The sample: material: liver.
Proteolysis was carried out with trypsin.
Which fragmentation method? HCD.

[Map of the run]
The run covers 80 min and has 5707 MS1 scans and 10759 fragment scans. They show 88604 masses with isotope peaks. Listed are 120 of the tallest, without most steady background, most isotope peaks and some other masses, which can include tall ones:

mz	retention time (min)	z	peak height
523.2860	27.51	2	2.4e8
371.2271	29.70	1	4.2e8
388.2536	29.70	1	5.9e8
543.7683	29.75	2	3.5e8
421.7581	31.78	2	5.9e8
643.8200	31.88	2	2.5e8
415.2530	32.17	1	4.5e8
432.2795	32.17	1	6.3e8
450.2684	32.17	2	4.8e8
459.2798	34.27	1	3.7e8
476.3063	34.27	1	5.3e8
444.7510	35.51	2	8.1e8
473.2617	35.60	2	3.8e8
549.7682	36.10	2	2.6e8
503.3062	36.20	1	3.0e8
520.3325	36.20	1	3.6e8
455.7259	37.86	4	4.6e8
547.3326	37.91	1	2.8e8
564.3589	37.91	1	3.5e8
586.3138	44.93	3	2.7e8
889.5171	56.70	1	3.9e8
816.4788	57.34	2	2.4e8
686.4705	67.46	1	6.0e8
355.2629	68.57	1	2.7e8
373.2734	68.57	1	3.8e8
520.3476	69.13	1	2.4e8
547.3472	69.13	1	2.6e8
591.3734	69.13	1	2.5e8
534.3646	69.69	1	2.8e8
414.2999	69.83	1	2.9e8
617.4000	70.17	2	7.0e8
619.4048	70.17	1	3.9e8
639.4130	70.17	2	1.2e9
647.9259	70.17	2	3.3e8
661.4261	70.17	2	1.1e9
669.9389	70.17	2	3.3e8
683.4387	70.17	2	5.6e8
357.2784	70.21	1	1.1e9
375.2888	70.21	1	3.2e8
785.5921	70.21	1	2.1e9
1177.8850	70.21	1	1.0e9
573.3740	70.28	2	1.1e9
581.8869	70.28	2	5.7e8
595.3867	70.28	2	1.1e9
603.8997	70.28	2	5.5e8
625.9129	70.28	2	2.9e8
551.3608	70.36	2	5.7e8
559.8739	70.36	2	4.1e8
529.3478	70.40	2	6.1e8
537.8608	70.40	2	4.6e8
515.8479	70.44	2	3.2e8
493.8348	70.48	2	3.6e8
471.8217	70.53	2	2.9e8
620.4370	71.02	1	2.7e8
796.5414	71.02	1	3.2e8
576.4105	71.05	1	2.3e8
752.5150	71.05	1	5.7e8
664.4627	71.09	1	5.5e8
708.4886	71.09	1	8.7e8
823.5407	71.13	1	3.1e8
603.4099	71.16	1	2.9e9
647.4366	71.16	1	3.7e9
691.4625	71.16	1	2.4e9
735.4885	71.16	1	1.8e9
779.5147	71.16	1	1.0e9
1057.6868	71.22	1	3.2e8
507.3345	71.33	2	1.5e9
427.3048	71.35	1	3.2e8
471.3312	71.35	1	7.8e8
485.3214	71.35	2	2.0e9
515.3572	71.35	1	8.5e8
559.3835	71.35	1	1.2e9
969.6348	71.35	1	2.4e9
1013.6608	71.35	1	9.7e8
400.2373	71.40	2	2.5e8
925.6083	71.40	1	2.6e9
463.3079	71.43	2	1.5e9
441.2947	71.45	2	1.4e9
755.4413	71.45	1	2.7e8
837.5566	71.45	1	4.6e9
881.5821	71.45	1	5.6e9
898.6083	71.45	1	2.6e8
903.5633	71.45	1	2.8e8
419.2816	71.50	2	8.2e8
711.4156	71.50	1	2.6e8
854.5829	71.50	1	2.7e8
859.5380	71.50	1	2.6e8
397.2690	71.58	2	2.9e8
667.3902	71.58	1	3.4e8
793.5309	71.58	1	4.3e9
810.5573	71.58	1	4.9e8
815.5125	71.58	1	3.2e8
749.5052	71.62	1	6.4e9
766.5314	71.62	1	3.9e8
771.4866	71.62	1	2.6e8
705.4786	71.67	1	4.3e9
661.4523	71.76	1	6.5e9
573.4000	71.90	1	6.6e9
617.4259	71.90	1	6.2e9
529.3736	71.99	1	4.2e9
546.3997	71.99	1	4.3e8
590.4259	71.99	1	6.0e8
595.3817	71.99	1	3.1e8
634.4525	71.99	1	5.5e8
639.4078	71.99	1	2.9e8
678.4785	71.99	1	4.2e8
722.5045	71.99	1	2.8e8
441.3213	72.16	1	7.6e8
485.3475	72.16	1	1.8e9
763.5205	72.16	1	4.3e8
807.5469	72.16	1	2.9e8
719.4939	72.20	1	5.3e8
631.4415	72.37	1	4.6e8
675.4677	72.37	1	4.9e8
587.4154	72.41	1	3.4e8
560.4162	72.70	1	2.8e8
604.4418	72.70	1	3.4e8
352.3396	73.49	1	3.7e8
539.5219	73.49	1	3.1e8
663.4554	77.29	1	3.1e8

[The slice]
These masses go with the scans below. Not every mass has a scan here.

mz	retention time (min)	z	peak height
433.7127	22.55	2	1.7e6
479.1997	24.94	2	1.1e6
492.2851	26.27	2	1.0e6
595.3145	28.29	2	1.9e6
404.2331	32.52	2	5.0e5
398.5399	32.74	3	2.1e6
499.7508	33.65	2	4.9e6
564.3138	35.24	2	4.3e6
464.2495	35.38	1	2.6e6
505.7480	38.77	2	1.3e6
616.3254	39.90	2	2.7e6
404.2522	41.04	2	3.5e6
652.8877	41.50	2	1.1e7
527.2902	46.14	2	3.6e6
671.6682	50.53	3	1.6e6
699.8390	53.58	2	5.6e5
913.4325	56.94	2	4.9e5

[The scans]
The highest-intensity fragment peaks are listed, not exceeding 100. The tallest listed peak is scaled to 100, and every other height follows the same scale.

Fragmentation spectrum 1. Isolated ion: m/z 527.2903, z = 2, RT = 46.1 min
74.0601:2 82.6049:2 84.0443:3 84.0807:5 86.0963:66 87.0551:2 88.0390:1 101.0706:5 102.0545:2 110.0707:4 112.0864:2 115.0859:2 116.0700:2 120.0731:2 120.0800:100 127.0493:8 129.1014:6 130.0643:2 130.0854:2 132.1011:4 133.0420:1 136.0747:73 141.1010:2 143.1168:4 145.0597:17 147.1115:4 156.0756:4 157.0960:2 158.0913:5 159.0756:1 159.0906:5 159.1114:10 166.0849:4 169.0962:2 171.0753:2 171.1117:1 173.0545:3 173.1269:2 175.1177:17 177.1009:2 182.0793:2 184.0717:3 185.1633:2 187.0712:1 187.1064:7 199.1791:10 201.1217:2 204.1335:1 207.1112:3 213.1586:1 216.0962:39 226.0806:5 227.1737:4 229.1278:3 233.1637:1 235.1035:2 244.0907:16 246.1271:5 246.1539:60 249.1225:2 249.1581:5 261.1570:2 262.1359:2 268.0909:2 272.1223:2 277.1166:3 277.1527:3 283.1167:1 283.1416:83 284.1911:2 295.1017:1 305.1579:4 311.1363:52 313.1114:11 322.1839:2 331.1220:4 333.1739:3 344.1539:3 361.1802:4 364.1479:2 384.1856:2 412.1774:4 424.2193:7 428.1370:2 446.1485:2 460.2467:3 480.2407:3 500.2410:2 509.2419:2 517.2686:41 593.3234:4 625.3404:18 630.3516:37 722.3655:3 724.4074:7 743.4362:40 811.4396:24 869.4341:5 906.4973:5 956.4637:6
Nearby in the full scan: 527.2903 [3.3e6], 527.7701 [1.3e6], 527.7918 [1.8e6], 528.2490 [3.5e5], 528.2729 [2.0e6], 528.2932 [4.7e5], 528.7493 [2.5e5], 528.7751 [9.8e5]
Fragment matches: y1+ (175.12); y2+ (246.15); y3+ (361.18); y4+ (460.25); y5+ (517.27); y6+ (630.35); y7+ (743.44); y8+ (906.50); b2+ (311.14); b3+ (424.22); y1-NH3+ (158.09); y2-NH3+ (229.13); y3-NH3+ (344.15); y5-NH3+ (500.24); a2+ (283.14); int(GV-CO) (129.10); int(LG-CO) (143.12); int(GV) (157.10); int(DA-CO) (159.08); int(LG) (171.11); int(DA) (187.07); int(LL-CO) (199.18); int(LL) (227.17); int(YL-CO) (249.16); int(GVD) (272.12); int(YL) (277.15); imm(L/I) (86.10); imm(D) (88.04); imm(R-NH3) (112.09); imm(F) (120.08); imm(Y) (136.07)
Best hit: FYLLGVDAR
Confidence in the match: firm
Close rivals: none

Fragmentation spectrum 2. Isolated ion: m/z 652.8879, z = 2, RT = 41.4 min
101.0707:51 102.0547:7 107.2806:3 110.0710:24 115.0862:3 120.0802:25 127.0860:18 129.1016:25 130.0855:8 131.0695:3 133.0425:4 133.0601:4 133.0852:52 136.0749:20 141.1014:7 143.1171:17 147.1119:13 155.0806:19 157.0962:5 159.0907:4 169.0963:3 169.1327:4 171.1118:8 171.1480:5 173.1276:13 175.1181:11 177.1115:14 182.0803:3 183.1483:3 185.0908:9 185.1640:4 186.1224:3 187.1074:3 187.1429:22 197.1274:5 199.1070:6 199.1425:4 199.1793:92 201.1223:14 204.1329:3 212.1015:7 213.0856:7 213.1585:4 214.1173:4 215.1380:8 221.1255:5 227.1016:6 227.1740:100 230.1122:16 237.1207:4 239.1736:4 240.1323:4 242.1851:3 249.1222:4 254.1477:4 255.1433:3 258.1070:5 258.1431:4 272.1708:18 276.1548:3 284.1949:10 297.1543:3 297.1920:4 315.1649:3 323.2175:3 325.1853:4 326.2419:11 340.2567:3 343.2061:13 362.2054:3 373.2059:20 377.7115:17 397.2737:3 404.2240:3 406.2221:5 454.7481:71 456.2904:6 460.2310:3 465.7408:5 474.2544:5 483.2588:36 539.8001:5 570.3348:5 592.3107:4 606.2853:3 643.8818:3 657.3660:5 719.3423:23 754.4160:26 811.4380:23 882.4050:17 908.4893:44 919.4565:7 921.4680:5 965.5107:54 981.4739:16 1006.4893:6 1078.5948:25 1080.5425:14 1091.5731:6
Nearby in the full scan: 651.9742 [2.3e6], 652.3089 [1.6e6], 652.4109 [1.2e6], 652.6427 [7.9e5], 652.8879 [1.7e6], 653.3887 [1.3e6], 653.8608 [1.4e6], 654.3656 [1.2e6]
Fragment matches: y1+ (175.12); y2+ (272.17); y3+ (343.21); y4+ (456.29); y5+ (570.33); y6+ (657.37); y7+ (754.42); y7++ (377.71); y8+ (811.44); y8++ (406.22); y9+ (908.49); y9++ (454.75); y10+ (965.51); y10++ (483.26); y11+ (1078.59); y11++ (539.80); b2+ (227.17); b3+ (340.26); y2-NH3+ (255.14); y10-H2O++ (474.25); a2+ (199.18); precursor-H2O++ (643.88); int(GP-CO) (127.09); int(AP-CO) (141.10); int(LG-CO) (143.12); int(GP) (155.08); int(PS-CO) (157.10); int(AP) (169.10); int(LG) (171.11); int(PS) (185.09); int(GPG) (212.10); int(LLG) (284.19); int(SNL-H2O) (297.15); int(SNL) (315.16); int(LGPG) (325.19)
Best hit: LLLGPGPSNLAPR
Confidence in the match: firm
Close rivals: none

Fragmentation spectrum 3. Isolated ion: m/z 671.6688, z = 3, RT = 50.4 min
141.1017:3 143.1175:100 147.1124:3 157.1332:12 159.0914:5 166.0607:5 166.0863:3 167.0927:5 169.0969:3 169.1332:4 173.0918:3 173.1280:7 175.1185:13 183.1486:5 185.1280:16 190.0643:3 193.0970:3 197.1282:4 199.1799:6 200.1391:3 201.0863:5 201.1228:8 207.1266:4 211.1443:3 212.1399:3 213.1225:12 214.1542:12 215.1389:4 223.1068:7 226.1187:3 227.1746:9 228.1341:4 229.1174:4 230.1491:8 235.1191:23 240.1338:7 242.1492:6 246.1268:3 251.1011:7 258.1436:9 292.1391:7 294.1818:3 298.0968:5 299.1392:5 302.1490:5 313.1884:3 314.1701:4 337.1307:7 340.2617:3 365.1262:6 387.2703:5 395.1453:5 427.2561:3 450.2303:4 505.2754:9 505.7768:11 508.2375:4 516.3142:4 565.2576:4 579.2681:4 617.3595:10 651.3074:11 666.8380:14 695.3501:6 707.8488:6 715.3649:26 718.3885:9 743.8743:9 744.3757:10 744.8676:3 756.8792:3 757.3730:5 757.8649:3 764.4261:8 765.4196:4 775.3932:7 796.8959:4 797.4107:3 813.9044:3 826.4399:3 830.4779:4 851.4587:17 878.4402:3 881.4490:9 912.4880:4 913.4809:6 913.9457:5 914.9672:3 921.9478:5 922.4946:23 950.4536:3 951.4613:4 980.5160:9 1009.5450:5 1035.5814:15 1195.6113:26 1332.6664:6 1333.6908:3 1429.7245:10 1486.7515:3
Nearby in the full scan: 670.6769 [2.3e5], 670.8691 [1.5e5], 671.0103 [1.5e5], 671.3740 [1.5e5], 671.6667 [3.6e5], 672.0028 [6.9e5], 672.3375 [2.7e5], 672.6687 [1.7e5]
Fragment matches: -
Best hit: unassigned

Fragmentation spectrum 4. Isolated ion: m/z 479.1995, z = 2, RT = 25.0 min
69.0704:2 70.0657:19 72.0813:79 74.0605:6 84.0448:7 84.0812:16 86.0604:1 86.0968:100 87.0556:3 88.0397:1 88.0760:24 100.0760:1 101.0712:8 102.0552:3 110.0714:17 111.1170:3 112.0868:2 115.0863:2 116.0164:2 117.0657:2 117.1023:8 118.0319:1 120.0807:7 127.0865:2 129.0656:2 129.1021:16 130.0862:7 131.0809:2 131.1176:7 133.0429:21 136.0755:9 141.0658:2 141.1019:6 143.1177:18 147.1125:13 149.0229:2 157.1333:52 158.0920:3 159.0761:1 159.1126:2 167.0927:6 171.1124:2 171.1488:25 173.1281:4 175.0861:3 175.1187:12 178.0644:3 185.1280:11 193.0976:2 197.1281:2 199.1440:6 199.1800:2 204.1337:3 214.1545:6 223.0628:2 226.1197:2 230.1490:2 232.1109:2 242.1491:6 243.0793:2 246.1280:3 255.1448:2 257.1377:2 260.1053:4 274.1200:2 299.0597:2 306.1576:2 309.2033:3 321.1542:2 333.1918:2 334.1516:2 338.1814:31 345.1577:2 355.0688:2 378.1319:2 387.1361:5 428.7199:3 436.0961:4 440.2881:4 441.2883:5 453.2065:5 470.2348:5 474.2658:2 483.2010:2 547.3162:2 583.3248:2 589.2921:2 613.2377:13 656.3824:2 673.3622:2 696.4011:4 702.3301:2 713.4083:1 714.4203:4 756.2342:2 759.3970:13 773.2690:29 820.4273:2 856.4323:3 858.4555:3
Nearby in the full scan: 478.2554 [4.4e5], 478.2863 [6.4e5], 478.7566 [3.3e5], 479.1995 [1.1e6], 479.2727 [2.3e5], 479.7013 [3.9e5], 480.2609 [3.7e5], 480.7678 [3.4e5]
Fragment matches: y1+ (175.12); y2+ (338.18); y3+ (453.21); y4+ (613.24); y5+ (773.27); y5++ (387.14); b2+ (185.13); b3+ (345.16); y1-NH3+ (158.09); y2-NH3+ (321.15); y5-NH3+ (756.23); y5-H2O++ (378.13); a2+ (157.13); int(C[Carbamidomethyl]C[Carbamidomethyl]D) (436.10); imm(L/I) (86.10); imm(D) (88.04); imm(R-NH3) (112.09); imm(C(cam)) (133.04); imm(Y) (136.08)
Best hit: ALC[Carbamidomethyl]C[Carbamidomethyl]DYR
Confidence in the match: good
Close rivals: none

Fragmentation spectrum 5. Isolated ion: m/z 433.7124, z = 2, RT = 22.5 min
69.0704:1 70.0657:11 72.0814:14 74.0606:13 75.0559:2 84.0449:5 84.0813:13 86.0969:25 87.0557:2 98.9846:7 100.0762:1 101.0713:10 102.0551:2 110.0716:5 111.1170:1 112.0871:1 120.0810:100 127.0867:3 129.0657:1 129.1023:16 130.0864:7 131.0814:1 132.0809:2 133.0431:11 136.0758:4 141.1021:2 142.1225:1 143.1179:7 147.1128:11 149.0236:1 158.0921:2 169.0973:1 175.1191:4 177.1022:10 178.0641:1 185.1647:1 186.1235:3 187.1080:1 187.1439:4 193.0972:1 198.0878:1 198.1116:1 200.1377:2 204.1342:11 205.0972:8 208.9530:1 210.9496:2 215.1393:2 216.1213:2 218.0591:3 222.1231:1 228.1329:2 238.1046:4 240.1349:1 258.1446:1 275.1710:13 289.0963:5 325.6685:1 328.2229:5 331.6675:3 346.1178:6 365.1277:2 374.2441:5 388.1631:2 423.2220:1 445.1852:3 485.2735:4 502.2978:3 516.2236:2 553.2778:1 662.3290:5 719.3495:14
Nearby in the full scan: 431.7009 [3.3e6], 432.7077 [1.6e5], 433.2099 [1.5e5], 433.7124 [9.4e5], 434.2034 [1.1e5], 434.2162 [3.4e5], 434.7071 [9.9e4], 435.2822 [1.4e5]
Fragment matches: y1+ (147.11); y2+ (204.13); y3+ (275.17); y4+ (374.24); y5+ (502.30); y6+ (662.33); y6++ (331.67); y7+ (719.35); b2+ (205.10); b3+ (365.13); y1-H2O+ (129.10); y1-NH3+ (130.09); y2-H2O+ (186.12); y2-NH3+ (187.11); y3-NH3+ (258.14); y5-NH3+ (485.27); a2+ (177.10); int(AG) (129.07); int(QV-CO) (200.14); int(GC[Carbamidomethyl]) (218.06); int(QV) (228.13); int(C[Carbamidomethyl]Q) (289.10); int(GC[Carbamidomethyl]Q) (346.12); int(C[Carbamidomethyl]QV) (388.16); int(GC[Carbamidomethyl]QV) (445.19); imm(V) (72.08); imm(Q-NH3) (84.04); imm(K-NH3) (84.08); imm(Q) (101.07); imm(F) (120.08); imm(C(cam)) (133.04)
Best hit: FGC[Carbamidomethyl]QVAGK
Confidence in the match: firm
Close rivals: none

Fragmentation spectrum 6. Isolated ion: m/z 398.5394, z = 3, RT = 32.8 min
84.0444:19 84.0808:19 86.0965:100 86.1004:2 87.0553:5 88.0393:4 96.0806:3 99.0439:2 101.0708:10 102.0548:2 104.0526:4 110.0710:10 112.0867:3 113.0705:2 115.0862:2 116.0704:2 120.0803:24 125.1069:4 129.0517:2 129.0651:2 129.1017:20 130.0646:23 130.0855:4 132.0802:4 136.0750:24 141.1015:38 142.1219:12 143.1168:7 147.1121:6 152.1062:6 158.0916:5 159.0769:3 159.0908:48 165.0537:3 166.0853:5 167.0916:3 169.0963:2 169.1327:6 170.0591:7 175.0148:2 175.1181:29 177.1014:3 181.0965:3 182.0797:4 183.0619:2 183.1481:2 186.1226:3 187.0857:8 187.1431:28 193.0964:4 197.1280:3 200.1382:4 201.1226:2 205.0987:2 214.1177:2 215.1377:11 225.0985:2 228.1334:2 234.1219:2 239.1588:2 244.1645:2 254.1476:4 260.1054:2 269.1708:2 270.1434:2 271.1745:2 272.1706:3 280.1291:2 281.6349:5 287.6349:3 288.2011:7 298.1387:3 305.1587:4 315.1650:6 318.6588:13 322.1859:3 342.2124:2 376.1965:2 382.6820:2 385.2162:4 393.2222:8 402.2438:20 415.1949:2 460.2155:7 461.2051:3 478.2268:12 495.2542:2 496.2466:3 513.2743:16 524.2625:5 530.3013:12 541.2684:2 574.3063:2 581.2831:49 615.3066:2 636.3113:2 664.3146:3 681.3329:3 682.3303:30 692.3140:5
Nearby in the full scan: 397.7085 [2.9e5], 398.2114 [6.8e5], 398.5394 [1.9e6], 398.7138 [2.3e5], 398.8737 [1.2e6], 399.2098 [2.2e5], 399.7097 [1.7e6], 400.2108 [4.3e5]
Fragment matches: y1+ (175.12); y2+ (288.20); y3+ (402.24); y4+ (530.30); b1+ (186.12); b2+ (315.17); b3+ (478.23); y1-NH3+ (158.09); y2-NH3+ (271.17); y3-NH3+ (385.22); y4-NH3+ (513.27); b2-NH3+ (298.14); b3-H2O+ (460.22); b3-NH3+ (461.21); imm(E-H2O) (84.04); imm(K-NH3) (84.08); imm(L/I) (86.10); imm(N) (87.06); imm(Q) (101.07); imm(E) (102.05); imm(R-NH3) (112.09); imm(Y) (136.08); imm(W) (159.09)
Best hit: [Carbamidomethyl]-KEYWQNLR
Confidence in the match: fair
Close rivals: KE[Carbamidomethyl]YWQNLR - speculative

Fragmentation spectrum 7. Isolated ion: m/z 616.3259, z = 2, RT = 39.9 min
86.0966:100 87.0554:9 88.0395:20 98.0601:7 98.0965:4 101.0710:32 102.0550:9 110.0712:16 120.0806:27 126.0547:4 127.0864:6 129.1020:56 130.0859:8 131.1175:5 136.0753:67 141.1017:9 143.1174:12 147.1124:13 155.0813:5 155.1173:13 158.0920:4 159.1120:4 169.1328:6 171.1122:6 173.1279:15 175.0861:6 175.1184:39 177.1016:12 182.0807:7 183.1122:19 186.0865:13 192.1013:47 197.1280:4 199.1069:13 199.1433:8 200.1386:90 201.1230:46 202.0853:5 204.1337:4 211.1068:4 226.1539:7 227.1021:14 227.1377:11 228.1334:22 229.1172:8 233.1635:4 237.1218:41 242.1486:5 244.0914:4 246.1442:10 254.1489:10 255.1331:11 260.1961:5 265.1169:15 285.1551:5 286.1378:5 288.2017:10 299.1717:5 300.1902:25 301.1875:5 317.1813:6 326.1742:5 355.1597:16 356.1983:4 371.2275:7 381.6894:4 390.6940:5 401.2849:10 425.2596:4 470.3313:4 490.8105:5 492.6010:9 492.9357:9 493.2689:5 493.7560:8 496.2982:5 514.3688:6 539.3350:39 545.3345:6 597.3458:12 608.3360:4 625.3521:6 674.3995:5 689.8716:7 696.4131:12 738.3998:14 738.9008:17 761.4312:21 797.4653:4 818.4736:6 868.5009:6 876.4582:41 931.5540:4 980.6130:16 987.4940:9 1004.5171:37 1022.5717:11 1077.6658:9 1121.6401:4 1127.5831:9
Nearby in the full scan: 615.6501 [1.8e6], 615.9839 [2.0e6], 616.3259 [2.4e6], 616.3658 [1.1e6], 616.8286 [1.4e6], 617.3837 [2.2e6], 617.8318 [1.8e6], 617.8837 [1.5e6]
Fragment matches: y1+ (175.12); y2+ (288.20); y3+ (401.28); y4+ (514.37); y5+ (674.40); y6+ (761.43); y7+ (876.46); y8+ (1004.52); b2+ (228.13); y1-NH3+ (158.09); y8-NH3+ (987.49); y8-H2O++ (493.76); b2-NH3+ (211.11); a1+ (87.06); a2+ (200.14); imm(L/I) (86.10); imm(D) (88.04); imm(Q) (101.07)
Best hit: NLQDSC[Carbamidomethyl]LLIR
Confidence in the match: firm
Close rivals: none

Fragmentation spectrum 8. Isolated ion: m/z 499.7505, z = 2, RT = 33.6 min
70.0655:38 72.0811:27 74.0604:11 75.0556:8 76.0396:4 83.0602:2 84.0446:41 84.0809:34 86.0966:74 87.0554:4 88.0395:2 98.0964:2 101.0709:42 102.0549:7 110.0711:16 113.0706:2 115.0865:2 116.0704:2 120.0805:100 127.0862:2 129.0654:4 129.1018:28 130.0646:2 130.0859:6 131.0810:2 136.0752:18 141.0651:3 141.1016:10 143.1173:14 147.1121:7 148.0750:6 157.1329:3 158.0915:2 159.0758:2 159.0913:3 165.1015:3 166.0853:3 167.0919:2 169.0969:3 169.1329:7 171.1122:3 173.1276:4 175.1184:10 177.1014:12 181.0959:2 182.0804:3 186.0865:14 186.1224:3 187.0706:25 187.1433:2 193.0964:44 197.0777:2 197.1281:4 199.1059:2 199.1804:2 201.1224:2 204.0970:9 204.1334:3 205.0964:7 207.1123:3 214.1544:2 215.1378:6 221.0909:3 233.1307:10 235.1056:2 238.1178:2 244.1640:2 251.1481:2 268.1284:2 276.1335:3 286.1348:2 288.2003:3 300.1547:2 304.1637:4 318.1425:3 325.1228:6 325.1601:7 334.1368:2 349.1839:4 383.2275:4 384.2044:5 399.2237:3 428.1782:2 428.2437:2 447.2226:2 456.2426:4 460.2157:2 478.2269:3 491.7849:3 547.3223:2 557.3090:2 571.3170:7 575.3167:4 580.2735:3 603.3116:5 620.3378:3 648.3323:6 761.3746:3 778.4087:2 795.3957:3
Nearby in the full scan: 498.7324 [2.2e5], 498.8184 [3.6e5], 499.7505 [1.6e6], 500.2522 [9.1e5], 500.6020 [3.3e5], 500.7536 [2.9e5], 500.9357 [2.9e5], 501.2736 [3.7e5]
Fragment matches: y1+ (76.04); y2+ (204.10); y7+ (778.41); b1+ (221.09); b2+ (349.18); b3+ (478.23); b5+ (648.33); b6+ (795.40); y2-H2O+ (186.09); y2-NH3+ (187.07); y3-NH3+ (334.14); y7-NH3+ (761.37); b3-H2O+ (460.22); a1+ (193.10); a5+ (620.34); int(ELG) (300.15); int(ELGF) (447.22); imm(E-H2O) (84.04); imm(K-NH3) (84.08); imm(L/I) (86.10); imm(Q) (101.07); imm(E) (102.05); imm(F) (120.08); imm(Y) (136.08)
Best hit: [Carbamidomethyl]-YKELGFQG
Confidence in the match: tentative
Close rivals: none

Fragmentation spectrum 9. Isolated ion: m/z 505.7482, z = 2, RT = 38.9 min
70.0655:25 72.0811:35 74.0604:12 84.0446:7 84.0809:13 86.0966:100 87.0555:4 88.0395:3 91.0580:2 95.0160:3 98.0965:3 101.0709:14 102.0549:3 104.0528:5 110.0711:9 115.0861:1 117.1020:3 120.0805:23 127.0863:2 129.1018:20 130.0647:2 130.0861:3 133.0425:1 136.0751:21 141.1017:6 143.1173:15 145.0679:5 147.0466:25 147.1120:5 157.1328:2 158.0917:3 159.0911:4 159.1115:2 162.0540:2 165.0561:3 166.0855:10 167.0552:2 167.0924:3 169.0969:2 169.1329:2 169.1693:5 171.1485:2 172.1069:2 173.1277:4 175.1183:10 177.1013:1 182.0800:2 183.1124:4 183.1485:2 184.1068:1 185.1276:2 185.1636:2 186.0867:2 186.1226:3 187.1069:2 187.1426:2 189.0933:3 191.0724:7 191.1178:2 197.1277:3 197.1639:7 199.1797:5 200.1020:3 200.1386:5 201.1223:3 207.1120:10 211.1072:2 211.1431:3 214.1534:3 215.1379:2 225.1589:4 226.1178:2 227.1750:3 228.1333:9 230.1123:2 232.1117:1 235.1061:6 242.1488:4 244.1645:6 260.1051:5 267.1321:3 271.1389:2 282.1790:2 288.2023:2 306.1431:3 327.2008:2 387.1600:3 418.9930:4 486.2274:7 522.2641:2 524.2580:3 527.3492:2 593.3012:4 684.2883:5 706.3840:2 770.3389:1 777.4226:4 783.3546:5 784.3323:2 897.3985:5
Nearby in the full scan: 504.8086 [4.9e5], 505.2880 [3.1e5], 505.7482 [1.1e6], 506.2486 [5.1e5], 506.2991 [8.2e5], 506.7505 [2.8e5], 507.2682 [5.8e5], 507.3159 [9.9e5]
Fragment matches: y1+ (175.12); y3+ (524.26); y4+ (684.29); y5+ (783.35); y6+ (897.40); b2+ (228.13); b3+ (327.20); y1-NH3+ (158.09); b2-NH3+ (211.11); a2+ (200.14); imm(V) (72.08); imm(L/I) (86.10); imm(N) (87.06); imm(C(cam)) (133.04); imm(Y) (136.08); imm(W) (159.09)
Best hit: INVC[Carbamidomethyl]YWR
Confidence in the match: good
Close rivals: none

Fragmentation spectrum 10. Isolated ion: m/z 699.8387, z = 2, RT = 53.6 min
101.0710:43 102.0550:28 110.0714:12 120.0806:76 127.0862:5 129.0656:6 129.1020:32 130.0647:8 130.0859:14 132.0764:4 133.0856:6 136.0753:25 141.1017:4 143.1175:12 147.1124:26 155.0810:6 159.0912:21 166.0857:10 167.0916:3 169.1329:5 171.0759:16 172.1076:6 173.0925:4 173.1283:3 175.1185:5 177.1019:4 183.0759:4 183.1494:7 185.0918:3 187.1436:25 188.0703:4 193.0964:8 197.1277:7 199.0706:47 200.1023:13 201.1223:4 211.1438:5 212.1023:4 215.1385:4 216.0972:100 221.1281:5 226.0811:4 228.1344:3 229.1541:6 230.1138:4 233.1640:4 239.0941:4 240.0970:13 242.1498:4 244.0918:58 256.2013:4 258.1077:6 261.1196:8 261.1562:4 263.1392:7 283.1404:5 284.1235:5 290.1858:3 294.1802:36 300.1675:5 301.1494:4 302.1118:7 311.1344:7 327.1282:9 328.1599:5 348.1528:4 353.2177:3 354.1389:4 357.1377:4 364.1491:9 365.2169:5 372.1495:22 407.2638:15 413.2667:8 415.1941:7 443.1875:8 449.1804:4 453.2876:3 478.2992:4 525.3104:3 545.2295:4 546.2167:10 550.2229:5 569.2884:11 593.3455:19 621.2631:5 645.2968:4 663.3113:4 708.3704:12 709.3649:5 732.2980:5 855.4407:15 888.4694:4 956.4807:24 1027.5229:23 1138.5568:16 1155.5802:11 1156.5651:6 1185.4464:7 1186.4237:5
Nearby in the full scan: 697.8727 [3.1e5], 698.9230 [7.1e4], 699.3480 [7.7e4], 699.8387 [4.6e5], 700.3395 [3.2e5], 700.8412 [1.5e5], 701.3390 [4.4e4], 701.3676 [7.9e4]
Fragment matches: y1+ (147.11); y2+ (294.18); y3+ (407.26); y4+ (593.35); y5+ (708.37); y6+ (855.44); y7+ (956.48); y8+ (1027.52); y9+ (1155.58); b2+ (244.09); b3+ (372.15); b4+ (443.19); y1-H2O+ (129.10); y1-NH3+ (130.09); y9-NH3+ (1138.56); y9-H2O++ (569.29); b2-H2O+ (226.08); b3-H2O+ (354.14); a2+ (216.10); a4+ (415.19); int(AT-H2O) (155.08); int(QA-CO) (172.11); int(AT) (173.09); int(QA) (200.10); int(EQ-CO) (230.11); int(EQ-H2O) (240.10); int(EQ) (258.11); int(QAT-H2O) (283.14); int(WL) (300.17); int(QAT) (301.15); int(DW) (302.11); int(TFD) (364.15); int(FDW) (449.18); imm(Q) (101.07); imm(E) (102.06); imm(F) (120.08); imm(W) (159.09)
Best hit: [Carbamidomethyl]-GEQATFDWLFK
Confidence in the match: fair
Close rivals: GE[Carbamidomethyl]QATFDWLFK - speculative

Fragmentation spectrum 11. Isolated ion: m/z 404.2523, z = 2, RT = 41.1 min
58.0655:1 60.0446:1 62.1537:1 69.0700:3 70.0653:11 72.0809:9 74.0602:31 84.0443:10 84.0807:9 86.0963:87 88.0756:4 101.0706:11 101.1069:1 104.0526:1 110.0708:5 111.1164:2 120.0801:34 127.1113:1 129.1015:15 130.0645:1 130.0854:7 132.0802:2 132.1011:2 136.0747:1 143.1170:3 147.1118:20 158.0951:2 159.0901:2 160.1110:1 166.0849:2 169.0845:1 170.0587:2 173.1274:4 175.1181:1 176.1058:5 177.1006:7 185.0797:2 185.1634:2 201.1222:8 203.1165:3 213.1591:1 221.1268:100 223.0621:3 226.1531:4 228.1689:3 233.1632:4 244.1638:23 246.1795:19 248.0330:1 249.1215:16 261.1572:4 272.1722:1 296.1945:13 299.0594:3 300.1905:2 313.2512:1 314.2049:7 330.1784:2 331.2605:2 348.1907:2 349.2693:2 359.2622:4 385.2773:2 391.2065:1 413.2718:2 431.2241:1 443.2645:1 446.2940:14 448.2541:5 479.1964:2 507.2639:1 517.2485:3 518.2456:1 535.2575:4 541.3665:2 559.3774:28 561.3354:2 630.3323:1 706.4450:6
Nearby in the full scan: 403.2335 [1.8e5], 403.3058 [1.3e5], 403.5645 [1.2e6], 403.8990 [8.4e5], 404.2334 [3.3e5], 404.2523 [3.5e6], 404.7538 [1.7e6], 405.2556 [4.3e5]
Fragment matches: y1+ (147.11); y2+ (246.18); y3+ (359.26); y4+ (446.29); y5+ (559.38); y6+ (706.45); b2+ (249.12); y1-H2O+ (129.10); y1-NH3+ (130.09); y2-H2O+ (228.17); y5-H2O+ (541.37); b4-H2O+ (431.22); a1+ (74.06); a2+ (221.13); int(LS-CO) (173.13); int(IV-CO) (185.16); int(LS) (201.12); int(IV) (213.16); int(FL-CO) (233.16); int(FL) (261.16); int(LSI-H2O) (296.19); int(SIV) (300.19); int(LSI) (314.20); int(FLS-H2O) (330.18); int(FLS) (348.19); int(LSIV) (413.27); imm(S) (60.04); imm(V) (72.08); imm(K-NH3) (84.08); imm(L/I) (86.10); imm(K) (101.11); imm(F) (120.08)
Best hit: TFLSIVK
Confidence in the match: tentative
Close rivals: TFISIVK - tentative

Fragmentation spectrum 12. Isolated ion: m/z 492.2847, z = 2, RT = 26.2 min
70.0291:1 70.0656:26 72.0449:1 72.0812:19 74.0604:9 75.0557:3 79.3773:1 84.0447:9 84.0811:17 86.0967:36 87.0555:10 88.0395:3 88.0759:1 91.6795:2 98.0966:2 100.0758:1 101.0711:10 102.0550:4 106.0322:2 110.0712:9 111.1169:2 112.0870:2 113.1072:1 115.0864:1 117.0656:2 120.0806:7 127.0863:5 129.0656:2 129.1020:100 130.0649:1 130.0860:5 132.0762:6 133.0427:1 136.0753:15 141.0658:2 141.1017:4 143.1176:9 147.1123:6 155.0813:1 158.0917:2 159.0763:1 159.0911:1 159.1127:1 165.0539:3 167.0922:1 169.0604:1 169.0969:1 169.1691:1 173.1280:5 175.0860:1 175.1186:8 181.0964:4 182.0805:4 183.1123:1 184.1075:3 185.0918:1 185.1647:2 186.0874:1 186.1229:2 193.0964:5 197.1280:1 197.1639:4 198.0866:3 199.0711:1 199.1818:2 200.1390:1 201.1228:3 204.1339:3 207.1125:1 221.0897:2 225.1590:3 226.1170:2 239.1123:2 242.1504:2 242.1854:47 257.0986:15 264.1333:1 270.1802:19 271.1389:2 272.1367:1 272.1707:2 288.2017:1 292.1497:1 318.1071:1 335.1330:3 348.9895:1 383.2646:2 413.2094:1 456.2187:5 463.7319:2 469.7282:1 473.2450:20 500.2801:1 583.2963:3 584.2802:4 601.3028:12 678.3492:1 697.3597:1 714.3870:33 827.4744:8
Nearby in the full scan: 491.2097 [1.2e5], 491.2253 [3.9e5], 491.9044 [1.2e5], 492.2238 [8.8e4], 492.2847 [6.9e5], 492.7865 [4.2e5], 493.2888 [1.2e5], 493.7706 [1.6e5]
Fragment matches: y1+ (175.12); y4+ (473.25); y5+ (601.30); y6+ (714.39); y7+ (827.47); b2+ (270.18); b3+ (383.26); y1-NH3+ (158.09); y2-NH3+ (272.14); y4-NH3+ (456.22); y5-H2O+ (583.30); y5-NH3+ (584.28); y5-H2O++ (292.15); y6-NH3+ (697.36); a1+ (129.10); a2+ (242.19); int(PS) (185.09); int(QP) (226.12); int(IQ) (242.15); imm(P) (70.07); imm(V) (72.08); imm(Q-NH3) (84.04); imm(L/I) (86.10); imm(N) (87.06); imm(Q) (101.07); imm(R-NH3) (112.09)
Best hit: [Carbamidomethyl]-VLIQPSNR
Confidence in the match: good
Close rivals: none

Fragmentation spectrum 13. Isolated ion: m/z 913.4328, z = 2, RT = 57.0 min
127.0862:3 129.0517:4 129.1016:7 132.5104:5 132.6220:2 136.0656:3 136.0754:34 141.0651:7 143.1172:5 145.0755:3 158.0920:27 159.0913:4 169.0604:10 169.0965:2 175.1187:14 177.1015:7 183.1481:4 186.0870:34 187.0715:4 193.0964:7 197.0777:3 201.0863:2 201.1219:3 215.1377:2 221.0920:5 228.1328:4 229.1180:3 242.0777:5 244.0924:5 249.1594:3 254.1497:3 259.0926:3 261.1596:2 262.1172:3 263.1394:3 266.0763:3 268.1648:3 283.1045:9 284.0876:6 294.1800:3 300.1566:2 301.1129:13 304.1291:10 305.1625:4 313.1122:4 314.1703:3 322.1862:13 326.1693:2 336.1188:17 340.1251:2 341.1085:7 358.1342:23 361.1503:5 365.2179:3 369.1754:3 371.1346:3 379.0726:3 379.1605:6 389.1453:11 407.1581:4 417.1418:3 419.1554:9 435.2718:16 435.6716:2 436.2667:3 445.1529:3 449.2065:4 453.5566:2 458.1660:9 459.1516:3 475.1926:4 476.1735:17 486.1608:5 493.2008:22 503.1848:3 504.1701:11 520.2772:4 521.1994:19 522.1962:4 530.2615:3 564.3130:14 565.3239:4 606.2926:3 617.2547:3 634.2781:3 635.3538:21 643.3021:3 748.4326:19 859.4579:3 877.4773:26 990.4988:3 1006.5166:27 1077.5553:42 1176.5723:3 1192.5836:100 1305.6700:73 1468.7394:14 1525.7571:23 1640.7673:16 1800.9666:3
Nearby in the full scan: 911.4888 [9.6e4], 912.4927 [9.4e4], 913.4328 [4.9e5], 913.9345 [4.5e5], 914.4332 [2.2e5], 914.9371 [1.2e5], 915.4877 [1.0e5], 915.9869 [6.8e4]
Fragment matches: y1+ (175.12); y2+ (322.19); y3+ (435.27); y4+ (564.31); y5+ (635.35); y6+ (748.43); y7+ (877.48); y8+ (1006.52); y9+ (1077.56); y10+ (1192.58); y11+ (1305.67); y12+ (1468.74); y13+ (1525.76); y14+ (1640.77); b2+ (186.09); b3+ (301.11); b4+ (358.13); b5+ (521.20); b6+ (634.28); y2-NH3+ (305.16); y7-H2O+ (859.46); b2-NH3+ (169.06); b3-H2O+ (283.10); b3-NH3+ (284.09); b4-H2O+ (340.13); b4-NH3+ (341.11); b5-H2O+ (503.18); b5-NH3+ (504.17); b6-NH3+ (617.25); a2+ (158.09); a5+ (493.20); int(AD) (187.07); int(GY-CO) (193.10); int(AE) (201.09); int(ID-CO) (201.12); int(GY) (221.09); int(ID) (229.12); int(ADG) (244.09); int(EE) (259.09); int(IF) (261.16); int(IDA) (300.16); int(ELA) (314.17); int(DGY) (336.12); int(ADGY) (407.16); int(DAEE) (445.15); imm(Y) (136.08)
Best hit: NADGYIDAEELAEIFR
Confidence in the match: firm
Close rivals: none

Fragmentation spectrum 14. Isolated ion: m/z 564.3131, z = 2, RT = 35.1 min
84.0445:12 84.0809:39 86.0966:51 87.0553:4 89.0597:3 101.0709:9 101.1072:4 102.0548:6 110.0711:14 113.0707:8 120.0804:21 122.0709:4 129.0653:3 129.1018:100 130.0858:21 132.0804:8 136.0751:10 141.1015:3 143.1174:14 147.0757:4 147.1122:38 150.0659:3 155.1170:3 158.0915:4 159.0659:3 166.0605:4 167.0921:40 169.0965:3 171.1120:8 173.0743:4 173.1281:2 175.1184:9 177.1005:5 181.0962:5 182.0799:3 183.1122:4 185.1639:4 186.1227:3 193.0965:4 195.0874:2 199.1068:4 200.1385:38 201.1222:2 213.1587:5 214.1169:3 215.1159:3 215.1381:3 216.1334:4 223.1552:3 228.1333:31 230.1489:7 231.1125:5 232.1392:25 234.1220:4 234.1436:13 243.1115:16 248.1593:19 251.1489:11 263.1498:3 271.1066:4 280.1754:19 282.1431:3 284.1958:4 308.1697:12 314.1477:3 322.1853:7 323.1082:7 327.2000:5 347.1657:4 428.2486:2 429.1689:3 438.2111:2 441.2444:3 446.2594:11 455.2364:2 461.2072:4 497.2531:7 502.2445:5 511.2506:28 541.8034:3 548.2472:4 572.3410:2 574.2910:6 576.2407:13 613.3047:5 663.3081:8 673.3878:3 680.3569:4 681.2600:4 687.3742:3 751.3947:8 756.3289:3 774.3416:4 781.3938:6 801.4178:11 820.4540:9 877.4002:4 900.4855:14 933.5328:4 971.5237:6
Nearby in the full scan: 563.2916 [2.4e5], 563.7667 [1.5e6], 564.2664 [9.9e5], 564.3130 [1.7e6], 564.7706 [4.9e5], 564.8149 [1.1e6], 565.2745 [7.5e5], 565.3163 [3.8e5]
Fragment matches: y1+ (147.11); y2+ (234.14); y6+ (572.34); y7+ (673.39); y8+ (820.45); y9+ (933.53); b1+ (195.09); b2+ (308.17); b3+ (455.24); b5+ (613.30); b7+ (781.39); y1-H2O+ (129.10); y1-NH3+ (130.09); y2-H2O+ (216.13); a1+ (167.09); a2+ (280.18); imm(K-NH3) (84.08); imm(L/I) (86.10); imm(K) (101.11); imm(H) (110.07); imm(F) (120.08)
Best hit: [Carbamidomethyl]-HLFTGPALSK
Confidence in the match: fair
Close rivals: H[Carbamidomethyl]LFTGPALSK - speculative

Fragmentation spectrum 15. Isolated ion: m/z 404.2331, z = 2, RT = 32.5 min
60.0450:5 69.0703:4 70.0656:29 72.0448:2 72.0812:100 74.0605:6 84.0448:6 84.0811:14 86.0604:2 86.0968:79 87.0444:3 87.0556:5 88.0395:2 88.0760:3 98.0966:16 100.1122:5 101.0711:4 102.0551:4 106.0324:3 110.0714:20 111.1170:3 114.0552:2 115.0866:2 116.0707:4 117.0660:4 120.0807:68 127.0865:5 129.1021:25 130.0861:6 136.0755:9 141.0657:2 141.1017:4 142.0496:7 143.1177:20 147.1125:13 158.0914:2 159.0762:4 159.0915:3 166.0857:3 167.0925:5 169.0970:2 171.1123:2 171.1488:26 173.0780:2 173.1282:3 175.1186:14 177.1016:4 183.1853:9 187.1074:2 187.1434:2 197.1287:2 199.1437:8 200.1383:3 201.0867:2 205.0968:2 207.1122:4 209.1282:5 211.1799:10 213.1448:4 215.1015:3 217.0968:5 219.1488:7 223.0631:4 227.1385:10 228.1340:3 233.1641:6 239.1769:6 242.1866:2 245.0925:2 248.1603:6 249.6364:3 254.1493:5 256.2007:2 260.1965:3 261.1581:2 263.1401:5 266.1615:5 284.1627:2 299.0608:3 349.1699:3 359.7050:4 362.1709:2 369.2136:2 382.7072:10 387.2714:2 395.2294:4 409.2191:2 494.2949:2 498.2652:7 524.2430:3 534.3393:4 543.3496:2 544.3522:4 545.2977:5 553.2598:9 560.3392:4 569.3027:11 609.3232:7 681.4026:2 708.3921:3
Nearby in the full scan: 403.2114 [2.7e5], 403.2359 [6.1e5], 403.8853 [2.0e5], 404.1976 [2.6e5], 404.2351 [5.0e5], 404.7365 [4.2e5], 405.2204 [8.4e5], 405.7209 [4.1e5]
Fragment matches: y1+ (147.11); y2+ (248.16); y3+ (395.23); y4+ (494.29); y5+ (609.32); y6+ (708.39); b2+ (199.14); y1-H2O+ (129.10); y1-NH3+ (130.09); a2+ (171.15); int(DVF) (362.17); imm(V) (72.08); imm(T) (74.06); imm(K-NH3) (84.08); imm(D) (88.04); imm(F) (120.08)
Best hit: VVDVFTK
Confidence in the match: good
Close rivals: none

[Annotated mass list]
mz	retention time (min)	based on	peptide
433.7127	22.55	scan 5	FGC[Carbamidomethyl]QVAGK
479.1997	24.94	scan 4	ALC[Carbamidomethyl]C[Carbamidomethyl]DYR
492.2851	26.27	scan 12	[Carbamidomethyl]-VLIQPSNR
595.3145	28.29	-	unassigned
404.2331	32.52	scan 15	VVDVFTK
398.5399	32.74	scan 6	[Carbamidomethyl]-KEYWQNLR (uncertain)
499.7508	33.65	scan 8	[Carbamidomethyl]-YKELGFQG (uncertain)
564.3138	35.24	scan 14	[Carbamidomethyl]-HLFTGPALSK (site uncertain)
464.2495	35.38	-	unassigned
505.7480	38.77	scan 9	INVC[Carbamidomethyl]YWR
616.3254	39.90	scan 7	NLQDSC[Carbamidomethyl]LLIR
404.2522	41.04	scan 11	TFLSIVK (I or L uncertain)
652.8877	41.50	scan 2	LLLGPGPSNLAPR
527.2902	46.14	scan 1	FYLLGVDAR
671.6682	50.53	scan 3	unassigned
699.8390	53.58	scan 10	[Carbamidomethyl]-GEQATFDWLFK (uncertain)
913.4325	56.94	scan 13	NADGYIDAEELAEIFR